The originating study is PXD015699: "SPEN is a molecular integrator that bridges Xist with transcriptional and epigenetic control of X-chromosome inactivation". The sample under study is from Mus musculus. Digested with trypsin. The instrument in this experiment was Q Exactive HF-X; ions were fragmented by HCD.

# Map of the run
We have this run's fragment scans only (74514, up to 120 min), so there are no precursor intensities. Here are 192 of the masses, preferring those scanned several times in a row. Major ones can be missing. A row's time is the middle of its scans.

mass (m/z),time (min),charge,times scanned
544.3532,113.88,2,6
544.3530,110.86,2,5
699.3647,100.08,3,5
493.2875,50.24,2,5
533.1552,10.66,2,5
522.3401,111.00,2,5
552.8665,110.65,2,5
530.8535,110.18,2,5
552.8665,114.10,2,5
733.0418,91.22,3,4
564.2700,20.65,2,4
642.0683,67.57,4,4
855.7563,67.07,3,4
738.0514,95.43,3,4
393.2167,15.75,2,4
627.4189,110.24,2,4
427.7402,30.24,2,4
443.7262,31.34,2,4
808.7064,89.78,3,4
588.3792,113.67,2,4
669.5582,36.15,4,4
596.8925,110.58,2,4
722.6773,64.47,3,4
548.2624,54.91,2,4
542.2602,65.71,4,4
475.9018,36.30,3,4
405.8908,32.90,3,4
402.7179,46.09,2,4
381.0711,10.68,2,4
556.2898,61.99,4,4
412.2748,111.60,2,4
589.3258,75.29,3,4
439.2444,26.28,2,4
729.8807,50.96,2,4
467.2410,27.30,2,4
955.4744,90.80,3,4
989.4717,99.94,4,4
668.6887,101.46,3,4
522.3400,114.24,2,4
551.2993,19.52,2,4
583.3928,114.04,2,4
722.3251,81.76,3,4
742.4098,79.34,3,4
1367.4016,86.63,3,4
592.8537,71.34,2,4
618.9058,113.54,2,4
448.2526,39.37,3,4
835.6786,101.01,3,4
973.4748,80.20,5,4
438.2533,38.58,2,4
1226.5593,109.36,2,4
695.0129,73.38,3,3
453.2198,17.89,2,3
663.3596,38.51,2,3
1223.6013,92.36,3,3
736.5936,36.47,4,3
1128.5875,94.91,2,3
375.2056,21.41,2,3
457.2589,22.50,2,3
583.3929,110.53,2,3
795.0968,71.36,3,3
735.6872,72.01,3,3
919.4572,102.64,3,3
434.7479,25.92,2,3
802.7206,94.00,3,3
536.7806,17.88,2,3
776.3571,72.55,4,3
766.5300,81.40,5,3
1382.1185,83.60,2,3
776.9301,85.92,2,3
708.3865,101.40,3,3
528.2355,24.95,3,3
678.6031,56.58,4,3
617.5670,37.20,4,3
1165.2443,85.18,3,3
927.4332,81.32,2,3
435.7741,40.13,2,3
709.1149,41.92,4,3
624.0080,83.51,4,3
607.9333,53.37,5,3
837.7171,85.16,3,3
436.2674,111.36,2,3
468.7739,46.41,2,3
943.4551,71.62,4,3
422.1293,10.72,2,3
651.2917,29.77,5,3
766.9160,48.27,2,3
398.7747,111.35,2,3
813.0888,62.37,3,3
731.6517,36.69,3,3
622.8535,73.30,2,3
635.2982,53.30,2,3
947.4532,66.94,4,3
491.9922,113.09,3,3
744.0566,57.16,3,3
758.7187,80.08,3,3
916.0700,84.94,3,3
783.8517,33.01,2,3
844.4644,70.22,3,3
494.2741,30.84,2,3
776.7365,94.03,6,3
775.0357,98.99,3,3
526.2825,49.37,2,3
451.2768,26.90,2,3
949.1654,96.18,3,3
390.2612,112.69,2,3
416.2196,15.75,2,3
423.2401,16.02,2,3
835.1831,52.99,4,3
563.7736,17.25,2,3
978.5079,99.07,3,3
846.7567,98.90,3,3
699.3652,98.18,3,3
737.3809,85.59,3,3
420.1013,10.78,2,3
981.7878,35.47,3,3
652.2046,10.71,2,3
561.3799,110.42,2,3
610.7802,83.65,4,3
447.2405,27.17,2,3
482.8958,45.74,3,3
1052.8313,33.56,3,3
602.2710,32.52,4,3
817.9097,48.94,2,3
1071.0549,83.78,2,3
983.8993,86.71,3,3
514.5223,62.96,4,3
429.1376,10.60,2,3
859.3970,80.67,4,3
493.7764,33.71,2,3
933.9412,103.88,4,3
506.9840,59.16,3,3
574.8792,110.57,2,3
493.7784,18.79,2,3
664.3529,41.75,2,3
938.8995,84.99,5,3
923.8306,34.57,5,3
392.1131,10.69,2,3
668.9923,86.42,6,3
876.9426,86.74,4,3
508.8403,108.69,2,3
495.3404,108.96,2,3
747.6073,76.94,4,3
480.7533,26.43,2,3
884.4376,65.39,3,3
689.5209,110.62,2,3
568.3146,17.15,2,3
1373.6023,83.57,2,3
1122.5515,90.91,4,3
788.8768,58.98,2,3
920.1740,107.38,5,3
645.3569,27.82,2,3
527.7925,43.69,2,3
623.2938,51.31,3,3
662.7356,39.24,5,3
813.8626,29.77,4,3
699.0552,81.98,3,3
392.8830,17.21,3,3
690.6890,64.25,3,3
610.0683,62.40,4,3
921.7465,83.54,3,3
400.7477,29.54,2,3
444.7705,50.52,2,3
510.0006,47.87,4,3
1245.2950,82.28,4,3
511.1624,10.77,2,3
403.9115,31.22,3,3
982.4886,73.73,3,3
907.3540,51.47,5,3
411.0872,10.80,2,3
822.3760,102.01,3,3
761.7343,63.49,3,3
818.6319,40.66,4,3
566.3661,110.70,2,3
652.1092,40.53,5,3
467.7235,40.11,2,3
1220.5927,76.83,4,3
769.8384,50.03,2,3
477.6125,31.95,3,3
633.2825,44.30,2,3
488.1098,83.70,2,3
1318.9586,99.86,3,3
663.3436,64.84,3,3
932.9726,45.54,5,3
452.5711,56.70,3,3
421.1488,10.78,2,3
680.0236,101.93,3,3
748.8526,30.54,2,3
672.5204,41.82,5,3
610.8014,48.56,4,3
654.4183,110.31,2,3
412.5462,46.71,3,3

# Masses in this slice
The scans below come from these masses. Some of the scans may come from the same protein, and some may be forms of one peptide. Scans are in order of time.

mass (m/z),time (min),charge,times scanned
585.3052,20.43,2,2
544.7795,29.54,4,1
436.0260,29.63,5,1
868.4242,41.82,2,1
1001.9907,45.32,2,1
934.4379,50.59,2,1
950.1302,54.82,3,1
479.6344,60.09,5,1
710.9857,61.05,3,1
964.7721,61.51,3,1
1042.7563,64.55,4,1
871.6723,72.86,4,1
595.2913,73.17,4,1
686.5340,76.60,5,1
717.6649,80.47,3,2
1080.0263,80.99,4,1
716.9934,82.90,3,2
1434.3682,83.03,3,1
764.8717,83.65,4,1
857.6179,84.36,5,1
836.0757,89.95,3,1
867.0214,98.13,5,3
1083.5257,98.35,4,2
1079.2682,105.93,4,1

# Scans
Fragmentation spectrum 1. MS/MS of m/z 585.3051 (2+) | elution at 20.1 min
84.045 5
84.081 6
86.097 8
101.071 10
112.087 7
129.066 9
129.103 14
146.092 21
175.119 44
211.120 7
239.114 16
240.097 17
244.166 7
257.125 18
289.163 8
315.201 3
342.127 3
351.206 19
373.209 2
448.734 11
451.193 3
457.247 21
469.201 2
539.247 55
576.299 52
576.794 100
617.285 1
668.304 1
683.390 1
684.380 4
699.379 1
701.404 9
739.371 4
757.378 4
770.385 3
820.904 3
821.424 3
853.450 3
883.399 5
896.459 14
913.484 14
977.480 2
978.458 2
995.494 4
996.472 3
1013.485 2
Interpretation: QQPDEQLRR
Match confidence: 0.85
From: Heterogeneous nuclear ribonucleoprotein L (Hnrnpl, Q8R081)
Explained peaks: 175.119 -> y1 | 701.404 -> y5 | 351.206 -> y5++ | 913.484 -> y7 | 457.247 -> y7++ | 257.125 -> b2 | 469.201 -> b4 | 995.494 -> b8 | 683.390 -> y5-H2O | 684.380 -> y5-NH3 | 896.459 -> y7-NH3 | 448.734 -> y7-NH3++ | 239.114 -> b2-H2O | 240.097 -> b2-NH3 | 451.193 -> b4-H2O | 977.480 -> b8-H2O | 978.458 -> b8-NH3 | 101.071 -> a1 | 576.299 -> precursor-H2O++ | 576.794 -> precursor-NH3++ | 342.127 -> internal-PDE | 739.371 -> internal-PDEQLR | 84.045 -> Imm-E-H2O | 86.097 -> Imm-L/I | 112.087 -> Imm-R-NH3

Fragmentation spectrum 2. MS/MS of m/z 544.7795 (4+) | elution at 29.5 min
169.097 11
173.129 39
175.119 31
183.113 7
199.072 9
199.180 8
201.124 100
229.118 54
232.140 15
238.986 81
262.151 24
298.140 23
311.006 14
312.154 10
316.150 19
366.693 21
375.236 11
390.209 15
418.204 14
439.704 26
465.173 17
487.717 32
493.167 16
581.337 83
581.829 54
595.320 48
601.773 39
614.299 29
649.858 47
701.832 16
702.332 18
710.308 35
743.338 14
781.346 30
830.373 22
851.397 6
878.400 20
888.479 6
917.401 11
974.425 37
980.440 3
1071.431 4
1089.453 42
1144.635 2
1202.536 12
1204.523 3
Interpretation: RQRQPPLLGDHPAEYGEGR
Match confidence: 0.90
From: a variant or close relative of Heterogeneous nuclear ribonucleoprotein L (Hnrnpl, Q8R081)
Explained peaks: 175.119 -> y1 | 232.140 -> y2 | 418.204 -> y4 | 710.308 -> y6 | 781.346 -> y7 | 878.400 -> y8 | 439.704 -> y8++ | 649.858 -> b11++ | 298.140 -> internal-PAE

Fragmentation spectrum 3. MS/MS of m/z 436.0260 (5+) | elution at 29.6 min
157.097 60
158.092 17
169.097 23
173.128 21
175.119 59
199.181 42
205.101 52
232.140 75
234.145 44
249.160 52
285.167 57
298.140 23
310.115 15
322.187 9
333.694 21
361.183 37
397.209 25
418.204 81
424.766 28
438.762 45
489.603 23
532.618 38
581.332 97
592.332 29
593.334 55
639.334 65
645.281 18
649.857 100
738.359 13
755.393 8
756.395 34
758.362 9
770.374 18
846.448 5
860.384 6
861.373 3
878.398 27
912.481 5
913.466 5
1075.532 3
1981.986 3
Same neutral mass as scan 2, in a different charge state and at about the same time. Recurring here: scan 2's b11++, y1, y2, y4 and y8.
Interpretation: RQRQPPLLGDHPAEYGEGR
Match confidence: 0.99
From: a variant or close relative of Heterogeneous nuclear ribonucleoprotein L (Hnrnpl, Q8R081)
Explained peaks: 175.119 -> y1 | 232.140 -> y2 | 361.183 -> y3 | 418.204 -> y4 | 878.398 -> y8 | 285.167 -> b2 | 333.694 -> b5++ | 438.762 -> b7++ | 581.332 -> b10++ | 649.857 -> b11++ | 489.603 -> b13+++ | 532.618 -> b14+++ | 158.092 -> y1-NH3 | 860.384 -> y8-H2O | 861.373 -> y8-NH3 | 169.097 -> internal-PA | 298.140 -> internal-PAE | 310.115 -> internal-GDH | 593.334 -> internal-PPLLGD

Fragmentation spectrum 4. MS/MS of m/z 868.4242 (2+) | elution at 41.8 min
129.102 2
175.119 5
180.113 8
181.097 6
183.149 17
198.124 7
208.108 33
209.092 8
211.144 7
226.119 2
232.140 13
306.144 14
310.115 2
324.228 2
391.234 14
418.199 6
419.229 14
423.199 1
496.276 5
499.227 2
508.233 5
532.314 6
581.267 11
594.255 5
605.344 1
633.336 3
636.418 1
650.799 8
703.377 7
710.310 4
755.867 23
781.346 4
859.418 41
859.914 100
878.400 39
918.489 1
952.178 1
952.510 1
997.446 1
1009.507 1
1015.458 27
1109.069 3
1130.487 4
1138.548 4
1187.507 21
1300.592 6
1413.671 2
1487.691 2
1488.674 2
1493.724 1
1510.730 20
Relative to scan 2, the neutral mass is about 440.26 Da lighter. The peaks in common include scan 2's y1, y2, y6, y7 and y8.
Interpretation: QPPLLGDHPAEYGEGR
Match confidence: 0.99
From: a variant or close relative of Heterogeneous nuclear ribonucleoprotein L (Hnrnpl, Q8R081)
Explained peaks: 175.119 -> y1 | 232.140 -> y2 | 581.267 -> y5 | 710.310 -> y6 | 781.346 -> y7 | 878.400 -> y8 | 1015.458 -> y9 | 508.233 -> y9++ | 1130.487 -> y10 | 1187.507 -> y11 | 594.255 -> y11++ | 1300.592 -> y12 | 650.799 -> y12++ | 1413.671 -> y13 | 1510.730 -> y14 | 755.867 -> y14++ | 226.119 -> b2 | 997.446 -> y9-H2O | 499.227 -> y9-H2O++ | 208.108 -> b2-H2O | 209.092 -> b2-NH3 | 306.144 -> b3-NH3 | 419.229 -> b4-NH3 | 532.314 -> b5-NH3 | 703.377 -> b7-H2O | 1009.507 -> b10-NH3 | 1138.548 -> b11-NH3 | 1487.691 -> b14-NH3 | 198.124 -> a2 | 859.418 -> precursor-H2O++ | 859.914 -> precursor-NH3++ | 183.149 -> internal-PL-CO | 211.144 -> internal-PL | 310.115 -> internal-GDH | 324.228 -> internal-PLL | 423.199 -> internal-LGDH | 496.276 -> internal-PLLGD | 633.336 -> internal-PLLGDH

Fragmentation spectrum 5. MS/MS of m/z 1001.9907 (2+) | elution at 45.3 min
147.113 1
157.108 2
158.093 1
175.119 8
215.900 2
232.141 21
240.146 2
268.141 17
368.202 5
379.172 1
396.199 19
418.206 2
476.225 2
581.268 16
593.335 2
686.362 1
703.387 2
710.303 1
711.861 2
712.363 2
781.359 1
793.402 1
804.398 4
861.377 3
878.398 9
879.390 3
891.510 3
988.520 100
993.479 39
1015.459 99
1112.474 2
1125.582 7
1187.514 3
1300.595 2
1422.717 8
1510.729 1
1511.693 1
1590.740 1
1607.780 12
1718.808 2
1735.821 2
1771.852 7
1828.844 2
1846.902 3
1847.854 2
Compared with scan 2, this peptide measures about 173.12 Da lighter. Shared peaks include that scan's y1, y2, y4, y6, y7 and y8.
Interpretation: [-17.0265]-QRQPPLLGDHPAEYGEGR
Match confidence: 0.99
From: a variant or close relative of Heterogeneous nuclear ribonucleoprotein L (Hnrnpl, Q8R081)
Explained peaks: 175.119 -> y1 | 232.141 -> y2 | 418.206 -> y4 | 581.268 -> y5 | 710.303 -> y6 | 781.359 -> y7 | 878.398 -> y8 | 1015.459 -> y9 | 1187.514 -> y11 | 1300.595 -> y12 | 1510.729 -> y14 | 1607.780 -> y15 | 804.398 -> y15++ | 1735.821 -> y16 | 268.141 -> b2 | 396.199 -> b3 | 703.387 -> b6 | 988.520 -> b9 | 1125.582 -> b10 | 1422.717 -> b13 | 711.861 -> b13++ | 793.402 -> b14++ | 1771.852 -> b16 | 1828.844 -> b17 | 157.108 -> y1-H2O | 158.093 -> y1-NH3 | 861.377 -> y8-NH3 | 1112.474 -> y10-H2O | 1590.740 -> y15-NH3 | 1718.808 -> y16-NH3 | 379.172 -> b3-NH3 | 476.225 -> b4-NH3 | 686.362 -> b6-NH3 | 240.146 -> a2 | 368.202 -> a3 | 993.479 -> precursor-NH3++ | 712.363 -> b13++ M+1

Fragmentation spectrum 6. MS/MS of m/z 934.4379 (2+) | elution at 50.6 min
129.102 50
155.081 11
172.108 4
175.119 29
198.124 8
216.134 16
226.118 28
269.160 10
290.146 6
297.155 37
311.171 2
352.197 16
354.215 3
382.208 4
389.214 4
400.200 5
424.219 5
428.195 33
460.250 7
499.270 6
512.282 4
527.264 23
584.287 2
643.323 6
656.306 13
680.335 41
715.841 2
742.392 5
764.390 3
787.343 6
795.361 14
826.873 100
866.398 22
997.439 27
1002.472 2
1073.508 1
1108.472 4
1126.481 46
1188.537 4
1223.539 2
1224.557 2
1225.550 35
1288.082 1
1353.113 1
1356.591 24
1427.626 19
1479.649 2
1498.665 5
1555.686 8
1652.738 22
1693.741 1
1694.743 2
Interpretation: SKPGAAMVEMADGYAVDR
Match confidence: 0.99
From: Heterogeneous nuclear ribonucleoprotein L (Hnrnpl, Q8R081)
Explained peaks: 175.119 -> y1 | 290.146 -> y2 | 389.214 -> y3 | 460.250 -> y4 | 680.335 -> y6 | 795.361 -> y7 | 866.398 -> y8 | 997.439 -> y9 | 1126.481 -> y10 | 1225.550 -> y11 | 1356.591 -> y12 | 1427.626 -> y13 | 1498.665 -> y14 | 1555.686 -> y15 | 1652.738 -> y16 | 826.873 -> y16++ | 216.134 -> b2 | 512.282 -> b6 | 643.323 -> b7 | 742.392 -> b8 | 1002.472 -> b10 | 1073.508 -> b11 | 1188.537 -> b12 | 1479.649 -> b15 | 1693.741 -> b17 | 1108.472 -> y10-H2O | 198.124 -> b2-H2O | 352.197 -> b4-H2O | 424.219 -> b5-NH3 | 155.081 -> internal-PG | 226.118 -> internal-PGA | 297.155 -> internal-PGAA | 354.215 -> internal-KPGA | 428.195 -> internal-PGAAM | 527.264 -> internal-PGAAMV | 1694.743 -> b17 M+1

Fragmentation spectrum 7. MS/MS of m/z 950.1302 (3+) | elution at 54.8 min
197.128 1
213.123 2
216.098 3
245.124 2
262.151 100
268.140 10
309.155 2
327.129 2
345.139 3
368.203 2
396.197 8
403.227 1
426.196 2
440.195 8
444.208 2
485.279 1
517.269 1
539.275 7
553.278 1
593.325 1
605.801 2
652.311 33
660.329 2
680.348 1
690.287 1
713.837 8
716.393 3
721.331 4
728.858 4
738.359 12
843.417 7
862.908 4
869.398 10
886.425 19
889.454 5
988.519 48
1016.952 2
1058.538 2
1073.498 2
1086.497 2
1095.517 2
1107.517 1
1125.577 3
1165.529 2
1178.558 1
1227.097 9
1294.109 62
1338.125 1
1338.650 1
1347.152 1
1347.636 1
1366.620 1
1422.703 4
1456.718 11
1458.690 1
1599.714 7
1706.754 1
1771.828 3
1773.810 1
Compared with scan 5, this peptide measures about 845.40 Da heavier. Recurring here: that scan's b2, b3, b9, b10, b13 and b16. Shifted by that mass, divided by the ion's charge: scan 5's y15++ to 1227.097 (y23++ here).
Interpretation: [-17.0265]-QRQPPLLGDHPAEYGEGRGFPSVDSR
Match confidence: 0.90
From: a variant or close relative of Heterogeneous nuclear ribonucleoprotein L (Hnrnpl, Q8R081)
Explained peaks: 262.151 -> y2 | 660.329 -> y6 | 539.275 -> y10++ | 713.837 -> y13++ | 1016.952 -> y19++ | 1073.498 -> y20++ | 1178.558 -> y22++ | 1227.097 -> y23++ | 268.140 -> b2 | 396.197 -> b3 | 988.519 -> b9 | 1125.577 -> b10 | 1422.703 -> b13 | 1771.828 -> b16 | 886.425 -> b16++ | 1294.109 -> b24++ | 245.124 -> y2-NH3 | 1706.754 -> y16-NH3 | 368.203 -> a3 | 593.325 -> internal-PPLLGD

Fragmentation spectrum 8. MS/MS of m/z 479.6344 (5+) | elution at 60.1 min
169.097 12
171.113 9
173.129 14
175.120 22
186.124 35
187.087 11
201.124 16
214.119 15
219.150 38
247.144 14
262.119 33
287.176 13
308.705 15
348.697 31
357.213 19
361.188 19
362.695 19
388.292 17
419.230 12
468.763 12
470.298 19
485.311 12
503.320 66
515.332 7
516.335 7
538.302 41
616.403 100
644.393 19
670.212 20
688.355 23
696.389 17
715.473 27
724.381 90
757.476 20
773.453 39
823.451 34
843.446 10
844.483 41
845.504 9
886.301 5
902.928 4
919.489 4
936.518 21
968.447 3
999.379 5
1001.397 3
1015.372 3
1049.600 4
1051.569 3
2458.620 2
Interpretation: M[+15.9949]NCDRVFNVFCLYGNVEKVK
Match confidence: 0.60
From: Heterogeneous nuclear ribonucleoprotein L (Hnrnpl, Q8R081), if the peptide is right
Explained peaks: 503.320 -> y4 | 773.453 -> y7 | 936.518 -> y8 | 468.763 -> y8++ | 1049.600 -> y9 | 485.311 -> y4-H2O | 919.489 -> y8-NH3

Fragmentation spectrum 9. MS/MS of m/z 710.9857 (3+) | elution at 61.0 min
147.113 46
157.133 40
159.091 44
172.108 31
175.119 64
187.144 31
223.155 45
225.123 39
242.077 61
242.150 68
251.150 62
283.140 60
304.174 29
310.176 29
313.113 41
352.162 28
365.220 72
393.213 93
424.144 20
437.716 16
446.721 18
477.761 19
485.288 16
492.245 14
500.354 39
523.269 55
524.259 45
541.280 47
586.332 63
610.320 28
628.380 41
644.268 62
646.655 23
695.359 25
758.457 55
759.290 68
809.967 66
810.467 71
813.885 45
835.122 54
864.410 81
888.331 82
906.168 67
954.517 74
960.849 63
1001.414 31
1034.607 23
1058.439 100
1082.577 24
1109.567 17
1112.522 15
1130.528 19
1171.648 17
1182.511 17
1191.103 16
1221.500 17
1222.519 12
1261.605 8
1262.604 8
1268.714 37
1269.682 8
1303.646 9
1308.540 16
Interpretation: QPAIMPGQSYGLEDGSCSYK
Match confidence: 0.99
From: Heterogeneous nuclear ribonucleoprotein L (Hnrnpl, Q8R081)
Explained peaks: 147.113 -> y1 | 310.176 -> y2 | 644.268 -> y6 | 759.290 -> y7 | 888.331 -> y8 | 1001.414 -> y9 | 1058.439 -> y10 | 1221.500 -> y11 | 1308.540 -> y12 | 541.280 -> b5 | 695.359 -> b7 | 1130.528 -> b11 | 393.213 -> b4-NH3 | 523.269 -> b5-H2O | 524.259 -> b5-NH3 | 1112.522 -> b11-H2O | 283.140 -> internal-PGQ

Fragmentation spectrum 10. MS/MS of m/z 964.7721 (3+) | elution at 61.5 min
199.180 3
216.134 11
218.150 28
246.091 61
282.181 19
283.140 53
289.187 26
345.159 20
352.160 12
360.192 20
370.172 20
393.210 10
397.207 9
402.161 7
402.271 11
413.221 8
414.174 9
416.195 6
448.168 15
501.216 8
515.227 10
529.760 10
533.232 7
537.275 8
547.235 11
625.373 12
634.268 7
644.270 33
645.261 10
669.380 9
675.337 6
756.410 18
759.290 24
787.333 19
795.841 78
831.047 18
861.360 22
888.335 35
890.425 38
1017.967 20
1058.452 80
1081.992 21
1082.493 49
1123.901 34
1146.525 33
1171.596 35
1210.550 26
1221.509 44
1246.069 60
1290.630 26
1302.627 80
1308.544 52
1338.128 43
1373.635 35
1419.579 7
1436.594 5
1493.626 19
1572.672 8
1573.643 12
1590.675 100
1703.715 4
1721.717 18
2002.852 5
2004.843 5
Relative to scan 9, the neutral mass is about 761.36 Da heavier. The peaks in common include that scan's y6, y7, y8, y10, y11 and y12. Moved by the same mass: scan 9's b5 to 1302.627 (b12 here).
Interpretation: MNVCVSKQPAIMPGQSYGLEDGSCSYK
Match confidence: 0.99
From: Heterogeneous nuclear ribonucleoprotein L (Hnrnpl, Q8R081)
Explained peaks: 397.207 -> y3 | 644.270 -> y6 | 759.290 -> y7 | 888.335 -> y8 | 501.216 -> y9++ | 1058.452 -> y10 | 1221.509 -> y11 | 1308.544 -> y12 | 1436.594 -> y13 | 1493.626 -> y14 | 1590.675 -> y15 | 795.841 -> y15++ | 1721.717 -> y16 | 861.360 -> y16++ | 246.091 -> b2 | 345.159 -> b3 | 448.168 -> b4 | 547.235 -> b5 | 634.268 -> b6 | 890.425 -> b8 | 529.760 -> b10++ | 1171.596 -> b11 | 1302.627 -> b12 | 1419.579 -> y13-NH3 | 1572.672 -> y15-H2O | 1573.643 -> y15-NH3 | 787.333 -> y15-NH3++ | 1703.715 -> y16-H2O | 216.134 -> internal-SK | 282.181 -> internal-PAI | 283.140 -> internal-PGQ | 370.172 -> internal-PGQS | 413.221 -> internal-PAIM | 416.195 -> internal-NVCV | 533.232 -> internal-PGQSY

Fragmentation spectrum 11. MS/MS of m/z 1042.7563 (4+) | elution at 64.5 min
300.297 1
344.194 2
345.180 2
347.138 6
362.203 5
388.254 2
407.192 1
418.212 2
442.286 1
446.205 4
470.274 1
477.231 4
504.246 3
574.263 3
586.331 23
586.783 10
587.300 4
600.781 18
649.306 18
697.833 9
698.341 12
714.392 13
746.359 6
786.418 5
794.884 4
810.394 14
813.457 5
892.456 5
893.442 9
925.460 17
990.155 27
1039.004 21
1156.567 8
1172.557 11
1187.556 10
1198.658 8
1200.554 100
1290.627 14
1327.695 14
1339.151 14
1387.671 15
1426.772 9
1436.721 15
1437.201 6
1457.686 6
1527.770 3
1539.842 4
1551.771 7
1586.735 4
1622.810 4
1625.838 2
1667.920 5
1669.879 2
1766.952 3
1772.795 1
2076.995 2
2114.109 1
Interpretation: GPSRYGPQYGHPPPPPPPPDYGPHADSPVLMVYGLDQSK
Match confidence: 0.90
From: Heterogeneous nuclear ribonucleoprotein L (Hnrnpl, Q8R081)
Explained peaks: 362.203 -> y3 | 477.231 -> y4 | 810.394 -> y7 | 1551.771 -> y14 | 1622.810 -> y15 | 587.300 -> y16+++ | 2076.995 -> y19 | 1039.004 -> y19++ | 1290.627 -> y24++ | 1339.151 -> y25++ | 1387.671 -> y26++ | 925.460 -> y26+++ | 990.155 -> y28+++ | 1200.554 -> b11 | 600.781 -> b11++ | 649.306 -> b12++ | 697.833 -> b13++ | 746.359 -> b14++ | 794.884 -> b15++ | 344.194 -> y3-H2O | 345.180 -> y3-NH3 | 1172.557 -> a11 | 407.192 -> internal-PPPD | 446.205 -> internal-YGPQ | 504.246 -> internal-PPPPD | 698.341 -> b13++ M+1

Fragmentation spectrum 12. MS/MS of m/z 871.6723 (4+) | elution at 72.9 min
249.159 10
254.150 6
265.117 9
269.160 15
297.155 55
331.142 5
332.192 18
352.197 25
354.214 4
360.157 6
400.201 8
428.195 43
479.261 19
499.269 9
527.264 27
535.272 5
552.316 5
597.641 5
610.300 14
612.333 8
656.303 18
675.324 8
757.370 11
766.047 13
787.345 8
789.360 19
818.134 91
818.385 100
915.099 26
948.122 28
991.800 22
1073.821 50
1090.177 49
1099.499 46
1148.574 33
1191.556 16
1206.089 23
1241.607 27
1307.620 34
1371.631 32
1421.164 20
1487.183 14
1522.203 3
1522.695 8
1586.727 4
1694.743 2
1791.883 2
Interpretation: SKPGAAMVEMADGYAVDRAITHLNNNFMFGQK
Match confidence: 0.90
From: Heterogeneous nuclear ribonucleoprotein L (Hnrnpl, Q8R081)
Explained peaks: 332.192 -> y3 | 479.261 -> y4 | 610.300 -> y5 | 757.370 -> y6 | 1099.499 -> y9 | 675.324 -> y11++ | 597.641 -> y15+++ | 1148.574 -> y20++ | 766.047 -> y20+++ | 1206.089 -> y21++ | 1241.607 -> y22++ | 1371.631 -> y24++ | 1421.164 -> y25++ | 1522.203 -> y27++ | 1090.177 -> y30+++ | 352.197 -> b4-H2O | 297.155 -> internal-PGAA | 331.142 -> internal-GAAM | 354.214 -> internal-KPGA | 360.157 -> internal-MVE | 428.195 -> internal-PGAAM | 527.264 -> internal-PGAAMV | 1522.695 -> y27++ M+1

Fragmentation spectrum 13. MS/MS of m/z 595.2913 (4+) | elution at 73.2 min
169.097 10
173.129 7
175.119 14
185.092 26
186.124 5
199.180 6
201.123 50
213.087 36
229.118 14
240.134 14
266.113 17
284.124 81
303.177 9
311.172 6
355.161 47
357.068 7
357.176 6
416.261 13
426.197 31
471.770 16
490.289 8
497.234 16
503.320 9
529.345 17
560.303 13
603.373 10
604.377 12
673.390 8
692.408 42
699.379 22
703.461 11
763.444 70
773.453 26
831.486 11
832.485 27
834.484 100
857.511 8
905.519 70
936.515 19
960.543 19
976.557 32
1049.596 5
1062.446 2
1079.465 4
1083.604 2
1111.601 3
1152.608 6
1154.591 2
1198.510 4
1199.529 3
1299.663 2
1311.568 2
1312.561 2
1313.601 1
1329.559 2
Interpretation: MNCDRVFNVFCLYGNVEKVK
Match confidence: 0.90
From: Heterogeneous nuclear ribonucleoprotein L (Hnrnpl, Q8R081)
Explained peaks: 503.320 -> y4 | 773.453 -> y7 | 936.515 -> y8 | 1049.596 -> y9 | 1152.608 -> y10 | 1299.663 -> y11 | 1079.465 -> b9 | 1329.559 -> b11 | 1062.446 -> b9-NH3

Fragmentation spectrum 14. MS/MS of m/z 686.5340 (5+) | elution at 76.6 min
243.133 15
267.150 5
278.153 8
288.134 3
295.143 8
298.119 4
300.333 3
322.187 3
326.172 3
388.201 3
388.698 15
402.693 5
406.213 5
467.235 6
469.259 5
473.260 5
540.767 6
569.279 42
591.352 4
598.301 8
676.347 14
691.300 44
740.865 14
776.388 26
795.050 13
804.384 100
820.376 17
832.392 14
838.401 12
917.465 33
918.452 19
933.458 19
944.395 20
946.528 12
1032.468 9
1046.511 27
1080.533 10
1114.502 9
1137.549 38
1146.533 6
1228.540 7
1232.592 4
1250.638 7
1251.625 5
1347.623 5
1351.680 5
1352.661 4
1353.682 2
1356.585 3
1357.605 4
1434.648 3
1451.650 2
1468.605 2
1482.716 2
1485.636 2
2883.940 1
Interpretation: SERSSSGLLEWDSKSDALETLGFLNHYQMK
Match confidence: 0.99
From: Heterogeneous nuclear ribonucleoprotein L (Hnrnpl, Q8R081)
Explained peaks: 278.153 -> y2 | 406.213 -> y3 | 569.279 -> y4 | 820.376 -> y6 | 933.458 -> y7 | 467.235 -> y7++ | 1080.533 -> y8 | 540.767 -> y8++ | 1137.549 -> y9 | 1250.638 -> y10 | 1351.680 -> y11 | 676.347 -> y11++ | 740.865 -> y12++ | 795.050 -> y20+++ | 691.300 -> b7 | 804.384 -> b8 | 402.693 -> b8++ | 917.465 -> b9 | 1046.511 -> b10 | 1232.592 -> b11 | 1347.623 -> b12 | 1434.648 -> b13 | 388.201 -> y3-H2O | 776.388 -> a8 | 243.133 -> internal-LE

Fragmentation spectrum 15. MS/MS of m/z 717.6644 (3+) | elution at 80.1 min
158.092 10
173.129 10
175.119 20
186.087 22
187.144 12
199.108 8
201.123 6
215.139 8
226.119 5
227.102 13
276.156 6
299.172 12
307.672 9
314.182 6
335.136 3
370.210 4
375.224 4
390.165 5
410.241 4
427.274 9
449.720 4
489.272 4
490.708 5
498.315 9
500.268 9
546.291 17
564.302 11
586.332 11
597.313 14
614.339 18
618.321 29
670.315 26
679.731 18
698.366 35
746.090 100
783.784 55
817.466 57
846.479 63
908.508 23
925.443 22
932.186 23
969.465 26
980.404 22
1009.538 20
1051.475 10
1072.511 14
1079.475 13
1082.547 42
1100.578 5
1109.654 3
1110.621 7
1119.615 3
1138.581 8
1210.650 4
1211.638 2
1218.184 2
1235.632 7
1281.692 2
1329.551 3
Compared with scan 13, this peptide measures about 227.16 Da lighter. Shared peaks include scan 13's b9 and b11. Moved by the same mass: scan 13's y4 to 276.156 (y2 here), y7 to 546.291 (y5 here), y10 to 925.443 (y8 here), y11 to 1072.511 (y9 here).
Interpretation: MNCDRVFNVFCLYGNVEK
Match confidence: 0.90
From: Heterogeneous nuclear ribonucleoprotein L (Hnrnpl, Q8R081)
Explained peaks: 276.156 -> y2 | 375.224 -> y3 | 489.272 -> y4 | 546.291 -> y5 | 925.443 -> y8 | 1072.511 -> y9 | 980.404 -> b8 | 490.708 -> b8++ | 1079.475 -> b9 | 1329.551 -> b11 | 1051.475 -> a9
Likely also present: SLPEYLENMVIK, charge 2, m/z 718.38; its peaks: 201.123 -> b2 | 846.479 -> y7 | 1009.538 -> y8 | 1138.581 -> y9 | 1235.632 -> y10

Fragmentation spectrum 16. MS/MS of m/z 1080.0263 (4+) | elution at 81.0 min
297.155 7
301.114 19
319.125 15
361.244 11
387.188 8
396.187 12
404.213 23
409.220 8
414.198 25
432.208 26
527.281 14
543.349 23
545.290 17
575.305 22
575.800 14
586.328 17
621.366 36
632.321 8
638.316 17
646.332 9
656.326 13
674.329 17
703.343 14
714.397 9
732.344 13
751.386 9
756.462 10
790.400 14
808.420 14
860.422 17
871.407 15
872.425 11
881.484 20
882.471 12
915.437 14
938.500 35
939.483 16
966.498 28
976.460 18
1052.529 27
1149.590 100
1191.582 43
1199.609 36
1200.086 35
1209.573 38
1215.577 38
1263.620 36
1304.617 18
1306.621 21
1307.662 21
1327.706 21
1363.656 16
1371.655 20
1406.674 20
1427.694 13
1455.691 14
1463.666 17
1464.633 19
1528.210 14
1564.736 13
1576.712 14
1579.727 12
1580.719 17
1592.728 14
Interpretation: SSSGLLEWDSKSDALETLGFLNHYQM[+15.9949]KNPNGPYPYTLK
Match confidence: 0.90
From: Heterogeneous nuclear ribonucleoprotein L (Hnrnpl, Q8R081)
Explained peaks: 361.244 -> y3 | 621.366 -> y5 | 881.484 -> y7 | 938.500 -> y8 | 1052.529 -> y9 | 1149.590 -> y10 | 575.305 -> y10++ | 1263.620 -> y11 | 632.321 -> y11++ | 915.437 -> y15++ | 656.326 -> y16+++ | 1199.609 -> y20++ | 1427.694 -> y24++ | 319.125 -> b4 | 432.208 -> b5 | 545.290 -> b6 | 674.329 -> b7 | 860.422 -> b8 | 1463.666 -> b14 | 732.344 -> b14++ | 301.114 -> b4-H2O | 414.198 -> b5-H2O | 527.281 -> b6-H2O | 404.213 -> a5 | 387.188 -> internal-SDAL

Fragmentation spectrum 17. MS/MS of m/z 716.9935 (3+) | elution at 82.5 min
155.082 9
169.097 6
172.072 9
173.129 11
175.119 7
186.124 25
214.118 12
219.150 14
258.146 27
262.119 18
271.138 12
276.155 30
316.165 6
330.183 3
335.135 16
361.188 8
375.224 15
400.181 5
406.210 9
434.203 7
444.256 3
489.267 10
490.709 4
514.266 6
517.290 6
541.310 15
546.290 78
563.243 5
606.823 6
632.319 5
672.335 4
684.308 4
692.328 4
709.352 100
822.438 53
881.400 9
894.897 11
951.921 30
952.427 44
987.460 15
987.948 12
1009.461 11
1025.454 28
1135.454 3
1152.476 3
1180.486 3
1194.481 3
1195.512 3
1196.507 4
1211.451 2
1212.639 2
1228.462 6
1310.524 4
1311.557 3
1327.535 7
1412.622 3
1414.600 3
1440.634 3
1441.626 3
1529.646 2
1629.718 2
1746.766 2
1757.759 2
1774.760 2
Interpretation: M[+15.9949]NCD[-18.0106]RVFNVFCLYGNVEK
Match confidence: 0.35
From: Heterogeneous nuclear ribonucleoprotein L (Hnrnpl, Q8R081), if the peptide is right
Explained peaks: 276.155 -> y2 | 375.224 -> y3 | 489.267 -> y4 | 546.290 -> y5 | 709.352 -> y6 | 822.438 -> y7 | 1327.535 -> b11 | 1440.634 -> b12 | 1774.760 -> b15 | 258.146 -> y2-H2O | 692.328 -> y6-NH3 | 1310.524 -> b11-NH3 | 1412.622 -> a12 | 1746.766 -> a15 | 172.072 -> internal-GN | 186.124 -> internal-NV-CO | 214.118 -> internal-NV | 262.119 -> internal-FN | 271.138 -> internal-GNV | 335.135 -> internal-YGN | 361.188 -> internal-VFN | 400.181 -> internal-GNVE | 434.203 -> internal-YGNV | 517.290 -> internal-RVFN | 1441.626 -> b12 M+1

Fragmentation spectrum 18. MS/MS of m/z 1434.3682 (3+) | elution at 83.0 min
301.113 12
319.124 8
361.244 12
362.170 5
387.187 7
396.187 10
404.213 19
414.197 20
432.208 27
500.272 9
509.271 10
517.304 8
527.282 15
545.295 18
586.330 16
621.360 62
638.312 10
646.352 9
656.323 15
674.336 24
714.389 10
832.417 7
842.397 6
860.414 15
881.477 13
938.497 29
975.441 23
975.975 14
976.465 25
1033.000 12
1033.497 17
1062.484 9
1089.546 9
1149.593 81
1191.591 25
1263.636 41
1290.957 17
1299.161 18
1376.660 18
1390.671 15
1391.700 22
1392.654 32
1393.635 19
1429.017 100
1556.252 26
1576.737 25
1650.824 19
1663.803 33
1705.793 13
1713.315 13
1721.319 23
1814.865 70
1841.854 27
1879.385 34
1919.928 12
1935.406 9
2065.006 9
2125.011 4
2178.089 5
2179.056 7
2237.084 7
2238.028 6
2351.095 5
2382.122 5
Against scan 16, this peptide measures about 15.99 Da lighter. Shared peaks include scan 16's b7, b8, y3, y5, y7, y8, y10 and y11. Shifted by that mass, divided by the ion's charge: that scan's y20++ to 1191.591.
Interpretation: SSSGLLEWDSKSDALETLGFLNHYQMKNPNGPYPYTLK
Match confidence: 0.99
From: Heterogeneous nuclear ribonucleoprotein L (Hnrnpl, Q8R081)
Explained peaks: 361.244 -> y3 | 621.360 -> y5 | 881.477 -> y7 | 938.497 -> y8 | 1149.593 -> y10 | 1263.636 -> y11 | 1650.824 -> y14 | 975.975 -> y16++ | 2065.006 -> y17 | 1033.000 -> y17++ | 2178.089 -> y18 | 1089.546 -> y18++ | 2382.122 -> y20 | 1191.591 -> y20++ | 1556.252 -> y27++ | 1663.803 -> y29++ | 1721.319 -> y30++ | 319.124 -> b4 | 432.208 -> b5 | 545.295 -> b6 | 674.336 -> b7 | 860.414 -> b8 | 975.441 -> b9 | 1062.484 -> b10 | 1392.654 -> b13 | 1576.737 -> b15 | 1705.793 -> b16 | 1919.928 -> b18 | 2237.084 -> b21 | 2351.095 -> b22 | 301.113 -> b4-H2O | 414.197 -> b5-H2O | 527.282 -> b6-H2O | 656.323 -> b7-H2O | 842.397 -> b8-H2O | 404.213 -> a5 | 832.417 -> a8 | 362.170 -> internal-PYT | 387.187 -> internal-SDAL | 1033.497 -> y17++ M+1

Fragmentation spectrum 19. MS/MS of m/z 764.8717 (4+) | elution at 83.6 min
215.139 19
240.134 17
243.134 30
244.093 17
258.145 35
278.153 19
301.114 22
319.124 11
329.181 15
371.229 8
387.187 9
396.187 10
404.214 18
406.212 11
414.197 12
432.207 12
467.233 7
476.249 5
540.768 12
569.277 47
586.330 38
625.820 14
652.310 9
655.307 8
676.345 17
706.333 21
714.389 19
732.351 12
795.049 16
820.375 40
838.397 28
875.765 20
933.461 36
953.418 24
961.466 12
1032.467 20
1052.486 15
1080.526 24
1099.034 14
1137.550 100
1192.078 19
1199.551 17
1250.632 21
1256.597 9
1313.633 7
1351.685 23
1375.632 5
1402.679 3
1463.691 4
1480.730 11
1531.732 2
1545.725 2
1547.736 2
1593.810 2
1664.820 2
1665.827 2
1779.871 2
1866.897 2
Relative to scan 14, this peptide measures about 372.18 Da lighter. Shared peaks include that scan's y7++, y8, y8++, y9, y10, y11, y11++ and y20+++. Shifted by that mass: that scan's b7 to 319.124 (b4 here), b8 to 432.207 (b5 here).
Interpretation: SSSGLLEWDSKSDALETLGFLNHYQMK
Match confidence: 0.99
From: Heterogeneous nuclear ribonucleoprotein L (Hnrnpl, Q8R081)
Explained peaks: 278.153 -> y2 | 406.212 -> y3 | 569.277 -> y4 | 706.333 -> y5 | 820.375 -> y6 | 933.461 -> y7 | 467.233 -> y7++ | 1080.526 -> y8 | 540.768 -> y8++ | 1137.550 -> y9 | 1250.632 -> y10 | 625.820 -> y10++ | 1351.685 -> y11 | 676.345 -> y11++ | 1480.730 -> y12 | 1593.810 -> y13 | 1779.871 -> y15 | 1866.897 -> y16 | 1099.034 -> y19++ | 1192.078 -> y20++ | 795.049 -> y20+++ | 1256.597 -> y21++ | 875.765 -> y22+++ | 961.466 -> y25+++ | 319.124 -> b4 | 432.207 -> b5 | 732.351 -> y12-NH3++ | 244.093 -> b3-H2O | 301.114 -> b4-H2O | 414.197 -> b5-H2O | 404.214 -> a5 | 215.139 -> internal-TL | 240.134 -> internal-SGL-H2O | 243.134 -> internal-LE | 258.145 -> internal-SGL | 371.229 -> internal-SGLL | 387.187 -> internal-SDAL
Likely also present: SIQFVDWCPTGFK, charge 2, m/z 764.37; its peaks: 329.181 -> b3 | 476.249 -> b4 | 652.310 -> y6 | 953.418 -> y8 | 1052.486 -> y9 | 1199.551 -> y10

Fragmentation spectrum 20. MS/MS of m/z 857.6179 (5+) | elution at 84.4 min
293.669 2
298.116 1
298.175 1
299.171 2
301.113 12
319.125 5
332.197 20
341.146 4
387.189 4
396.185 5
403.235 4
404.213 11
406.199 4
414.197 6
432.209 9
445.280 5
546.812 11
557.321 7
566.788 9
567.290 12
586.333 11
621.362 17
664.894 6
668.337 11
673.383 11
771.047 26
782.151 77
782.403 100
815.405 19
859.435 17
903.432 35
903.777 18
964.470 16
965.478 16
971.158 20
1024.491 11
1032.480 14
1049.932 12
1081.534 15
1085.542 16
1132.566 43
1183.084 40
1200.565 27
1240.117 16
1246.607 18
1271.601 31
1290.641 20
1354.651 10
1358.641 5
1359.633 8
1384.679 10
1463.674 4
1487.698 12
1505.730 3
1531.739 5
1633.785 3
Interpretation: SSSGLLEWDSKSDALETLGFLNHYQMKNPN[-17.0265]GPYPYTLK
Match confidence: 0.35
From: Heterogeneous nuclear ribonucleoprotein L (Hnrnpl, Q8R081), if the peptide is right
Explained peaks: 621.362 -> y5 | 1132.566 -> y10 | 566.788 -> y10++ | 1246.607 -> y11 | 1505.730 -> y13 | 1633.785 -> y14 | 1024.491 -> y17++ | 1183.084 -> y20++ | 1354.651 -> y23++ | 903.432 -> y23+++ | 319.125 -> b4 | 432.209 -> b5 | 1463.674 -> b14 | 301.113 -> b4-H2O | 414.197 -> b5-H2O | 404.213 -> a5 | 387.189 -> internal-SDAL | 567.290 -> y10++ M+1

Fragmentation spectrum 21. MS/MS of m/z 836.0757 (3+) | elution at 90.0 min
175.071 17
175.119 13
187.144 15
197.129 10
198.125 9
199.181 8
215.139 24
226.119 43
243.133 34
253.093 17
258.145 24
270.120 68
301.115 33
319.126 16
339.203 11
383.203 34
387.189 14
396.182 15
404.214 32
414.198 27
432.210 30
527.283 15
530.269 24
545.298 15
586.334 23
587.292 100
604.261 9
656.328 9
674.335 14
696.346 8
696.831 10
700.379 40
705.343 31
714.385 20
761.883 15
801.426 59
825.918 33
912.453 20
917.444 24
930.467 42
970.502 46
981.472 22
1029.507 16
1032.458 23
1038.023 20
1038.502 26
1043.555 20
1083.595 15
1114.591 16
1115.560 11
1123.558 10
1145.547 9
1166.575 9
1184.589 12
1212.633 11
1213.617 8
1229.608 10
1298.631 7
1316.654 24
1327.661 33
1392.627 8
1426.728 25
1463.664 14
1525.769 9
Compared with scan 19, this peptide measures about 550.25 Da lighter. The peaks in common include scan 19's b4 and b5. Moved by the same mass: that scan's y6 to 270.120 (y2 here), y7 to 383.203 (y3 here), y8 to 530.269 (y4 here), y9 to 587.292 (y5 here), y10 to 700.379 (y6 here).
Interpretation: SSSGLLEWDSKSDALETLGFLNH
Match confidence: 0.99
From: Heterogeneous nuclear ribonucleoprotein L (Hnrnpl, Q8R081)
Explained peaks: 270.120 -> y2 | 383.203 -> y3 | 530.269 -> y4 | 587.292 -> y5 | 700.379 -> y6 | 801.426 -> y7 | 930.467 -> y8 | 1043.555 -> y9 | 1114.591 -> y10 | 1229.608 -> y11 | 1316.654 -> y12 | 981.472 -> y17++ | 1166.575 -> y21++ | 175.071 -> b2 | 319.126 -> b4 | 432.210 -> b5 | 545.298 -> b6 | 674.335 -> b7 | 1392.627 -> b13 | 1463.664 -> b14 | 253.093 -> y2-NH3 | 912.453 -> y8-H2O | 1298.631 -> y12-H2O | 1426.728 -> y13-H2O | 1029.507 -> y18-NH3++ | 301.115 -> b4-H2O | 414.198 -> b5-H2O | 527.283 -> b6-H2O | 656.328 -> b7-H2O | 404.214 -> a5 | 187.144 -> internal-TL-CO | 197.129 -> internal-TL-H2O | 215.139 -> internal-TL | 243.133 -> internal-LE | 258.145 -> internal-SGL | 387.189 -> internal-SDAL

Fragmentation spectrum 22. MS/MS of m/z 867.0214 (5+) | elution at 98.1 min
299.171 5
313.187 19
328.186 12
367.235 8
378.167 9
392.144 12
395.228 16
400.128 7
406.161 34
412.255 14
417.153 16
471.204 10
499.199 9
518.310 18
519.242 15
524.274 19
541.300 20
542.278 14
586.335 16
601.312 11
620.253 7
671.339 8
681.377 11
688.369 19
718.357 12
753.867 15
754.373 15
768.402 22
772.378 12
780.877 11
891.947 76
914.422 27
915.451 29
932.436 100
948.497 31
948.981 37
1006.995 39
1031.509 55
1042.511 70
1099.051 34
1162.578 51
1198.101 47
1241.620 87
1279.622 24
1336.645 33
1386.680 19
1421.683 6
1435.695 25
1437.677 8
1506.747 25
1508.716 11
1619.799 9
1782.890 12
Interpretation: QALVEFEDVLGACNAVNYAADNQIYIAGHPAFVNYSTSQK
Match confidence: 0.90
From: Heterogeneous nuclear ribonucleoprotein L (Hnrnpl, Q8R081)
Explained peaks: 1241.620 -> y11 | 1435.695 -> y13 | 718.357 -> y13++ | 1506.747 -> y14 | 753.867 -> y14++ | 1619.799 -> y15 | 1782.890 -> y16 | 891.947 -> y16++ | 948.497 -> y17++ | 1162.578 -> y21++ | 1198.101 -> y22++ | 1279.622 -> y23++ | 1336.645 -> y24++ | 1421.683 -> y26++ | 313.187 -> b3 | 412.255 -> b4 | 541.300 -> b5 | 688.369 -> b6 | 932.436 -> b8 | 1031.509 -> b9 | 395.228 -> b4-NH3 | 524.274 -> b5-NH3 | 671.339 -> b6-NH3 | 914.422 -> b8-H2O | 328.186 -> internal-DVL | 392.144 -> internal-FED | 406.161 -> internal-EFE | 754.373 -> y14++ M+1

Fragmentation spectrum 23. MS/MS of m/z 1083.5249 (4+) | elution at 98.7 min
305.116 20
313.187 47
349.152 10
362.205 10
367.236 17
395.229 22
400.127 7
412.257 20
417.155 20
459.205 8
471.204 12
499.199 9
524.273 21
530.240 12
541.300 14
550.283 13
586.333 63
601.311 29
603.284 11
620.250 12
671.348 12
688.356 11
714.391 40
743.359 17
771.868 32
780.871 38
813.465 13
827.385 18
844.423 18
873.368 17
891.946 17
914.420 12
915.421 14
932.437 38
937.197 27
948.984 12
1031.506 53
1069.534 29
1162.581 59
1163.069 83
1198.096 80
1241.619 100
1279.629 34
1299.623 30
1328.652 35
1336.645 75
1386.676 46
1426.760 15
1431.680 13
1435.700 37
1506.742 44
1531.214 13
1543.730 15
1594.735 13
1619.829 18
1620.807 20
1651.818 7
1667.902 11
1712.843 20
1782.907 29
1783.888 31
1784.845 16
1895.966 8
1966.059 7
The same neutral mass as scan 22, in a different charge state. Recurring here: scan 22's y14, y15, y16, y16++, y21++, y22++, y23++ and y24++.
Interpretation: QALVEFEDVLGACNAVNYAADNQIYIAGHPAFVNYSTSQK
Match confidence: 0.99
From: Heterogeneous nuclear ribonucleoprotein L (Hnrnpl, Q8R081)
Explained peaks: 362.205 -> y3 | 550.283 -> y5 | 827.385 -> y7 | 1241.619 -> y11 | 1435.700 -> y13 | 1506.742 -> y14 | 1619.829 -> y15 | 1782.907 -> y16 | 891.946 -> y16++ | 1895.966 -> y17 | 1069.534 -> y19++ | 1162.581 -> y21++ | 1198.096 -> y22++ | 1279.629 -> y23++ | 1336.645 -> y24++ | 313.187 -> b3 | 412.257 -> b4 | 541.300 -> b5 | 688.356 -> b6 | 932.437 -> b8 | 1031.506 -> b9 | 395.229 -> b4-NH3 | 524.273 -> b5-NH3 | 671.348 -> b6-NH3 | 914.420 -> b8-H2O | 915.421 -> b8-NH3 | 1543.730 -> b15-NH3 | 1620.807 -> b31-H2O++ | 349.152 -> internal-NYA

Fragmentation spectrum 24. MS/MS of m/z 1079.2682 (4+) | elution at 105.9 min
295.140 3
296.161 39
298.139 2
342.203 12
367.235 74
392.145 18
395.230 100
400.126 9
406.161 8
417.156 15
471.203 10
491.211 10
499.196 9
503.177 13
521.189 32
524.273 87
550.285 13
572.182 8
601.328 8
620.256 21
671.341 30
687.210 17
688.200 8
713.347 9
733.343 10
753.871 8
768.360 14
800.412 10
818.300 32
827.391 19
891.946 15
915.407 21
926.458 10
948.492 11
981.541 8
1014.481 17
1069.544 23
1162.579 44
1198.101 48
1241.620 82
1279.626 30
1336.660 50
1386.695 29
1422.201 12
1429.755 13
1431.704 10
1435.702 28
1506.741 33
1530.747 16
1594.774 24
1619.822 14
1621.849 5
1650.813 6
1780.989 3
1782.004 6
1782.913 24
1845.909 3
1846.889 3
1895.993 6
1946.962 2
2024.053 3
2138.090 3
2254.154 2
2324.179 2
Against scan 23, the neutral mass is about 17.03 Da lighter. The peaks in common include scan 23's y16, y16++, y17, y19++, y21++, y22++, y23++ and y24++. Moved by the same mass: scan 23's b3 to 296.161, b4 to 395.230, b5 to 524.273, b6 to 671.341, b8 to 915.407.
Interpretation: [-17.0265]-QALVEFEDVLGACNAVNYAADNQIYIAGHPAFVNYSTSQK
Match confidence: 0.99
From: Heterogeneous nuclear ribonucleoprotein L (Hnrnpl, Q8R081)
Explained peaks: 550.285 -> y5 | 713.347 -> y6 | 827.391 -> y7 | 926.458 -> y8 | 1241.620 -> y11 | 1435.702 -> y13 | 1506.741 -> y14 | 753.871 -> y14++ | 1619.822 -> y15 | 1782.913 -> y16 | 891.946 -> y16++ | 1895.993 -> y17 | 948.492 -> y17++ | 2024.053 -> y18 | 2138.090 -> y19 | 1069.544 -> y19++ | 1162.579 -> y21++ | 1198.101 -> y22++ | 1279.626 -> y23++ | 1336.660 -> y24++ | 1650.813 -> y31++ | 296.161 -> b3 | 395.230 -> b4 | 524.273 -> b5 | 671.341 -> b6 | 915.407 -> b8 | 1014.481 -> b9 | 367.235 -> a4 | 342.203 -> internal-LVE | 392.145 -> internal-FED | 406.161 -> internal-EFE | 521.189 -> internal-EFED

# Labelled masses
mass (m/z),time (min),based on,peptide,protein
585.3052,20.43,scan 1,QQPDEQLRR,Hnrnpl
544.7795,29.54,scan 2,RQRQPPLLGDHPAEYGEGR,a variant or close relative of Hnrnpl
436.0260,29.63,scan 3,RQRQPPLLGDHPAEYGEGR,a variant or close relative of Hnrnpl
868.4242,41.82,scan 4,QPPLLGDHPAEYGEGR,a variant or close relative of Hnrnpl
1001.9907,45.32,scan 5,[-17.0265]-QRQPPLLGDHPAEYGEGR,a variant or close relative of Hnrnpl
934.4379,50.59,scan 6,SKPGAAMVEMADGYAVDR,Hnrnpl
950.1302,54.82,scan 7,[-17.0265]-QRQPPLLGDHPAEYGEGRGFPSVDSR,a variant or close relative of Hnrnpl
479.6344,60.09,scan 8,M[+15.9949]NCDRVFNVFCLYGNVEKVK (uncertain),"Hnrnpl, if the peptide is right"
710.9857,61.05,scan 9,QPAIMPGQSYGLEDGSCSYK,Hnrnpl
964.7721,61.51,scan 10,MNVCVSKQPAIMPGQSYGLEDGSCSYK,Hnrnpl
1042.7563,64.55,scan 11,GPSRYGPQYGHPPPPPPPPDYGPHADSPVLMVYGLDQSK,Hnrnpl
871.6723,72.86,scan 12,SKPGAAMVEMADGYAVDRAITHLNNNFMFGQK,Hnrnpl
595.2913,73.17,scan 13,MNCDRVFNVFCLYGNVEKVK,Hnrnpl
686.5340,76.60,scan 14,SERSSSGLLEWDSKSDALETLGFLNHYQMK,Hnrnpl
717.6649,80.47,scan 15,MNCDRVFNVFCLYGNVEK,Hnrnpl
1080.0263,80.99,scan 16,SSSGLLEWDSKSDALETLGFLNHYQM[+15.9949]KNPNGPYPYTLK,Hnrnpl
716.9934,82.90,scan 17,M[+15.9949]NCD[-18.0106]RVFNVFCLYGNVEK (only a guess),"Hnrnpl, if the peptide is right"
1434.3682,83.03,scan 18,SSSGLLEWDSKSDALETLGFLNHYQMKNPNGPYPYTLK,Hnrnpl
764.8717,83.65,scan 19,SSSGLLEWDSKSDALETLGFLNHYQMK,Hnrnpl
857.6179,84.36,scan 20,SSSGLLEWDSKSDALETLGFLNHYQMKNPN[-17.0265]GPYPYTLK (only a guess),"Hnrnpl, if the peptide is right"
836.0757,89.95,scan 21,SSSGLLEWDSKSDALETLGFLNH,Hnrnpl
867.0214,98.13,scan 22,QALVEFEDVLGACNAVNYAADNQIYIAGHPAFVNYSTSQK,Hnrnpl
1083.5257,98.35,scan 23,QALVEFEDVLGACNAVNYAADNQIYIAGHPAFVNYSTSQK,Hnrnpl
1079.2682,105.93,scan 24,[-17.0265]-QALVEFEDVLGACNAVNYAADNQIYIAGHPAFVNYSTSQK,Hnrnpl

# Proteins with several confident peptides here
- Scans 1, 2, 3, 4, 5, 6, 7, 9, 10, 11, 12, 13, 14, 15, 16, 18, 19, 21, 22, 23 and 24: 17 peptides of Heterogeneous nuclear ribonucleoprotein L (Hnrnpl, Q8R081) or of its close relatives. Scans 8, 17 and 20 may belong here too.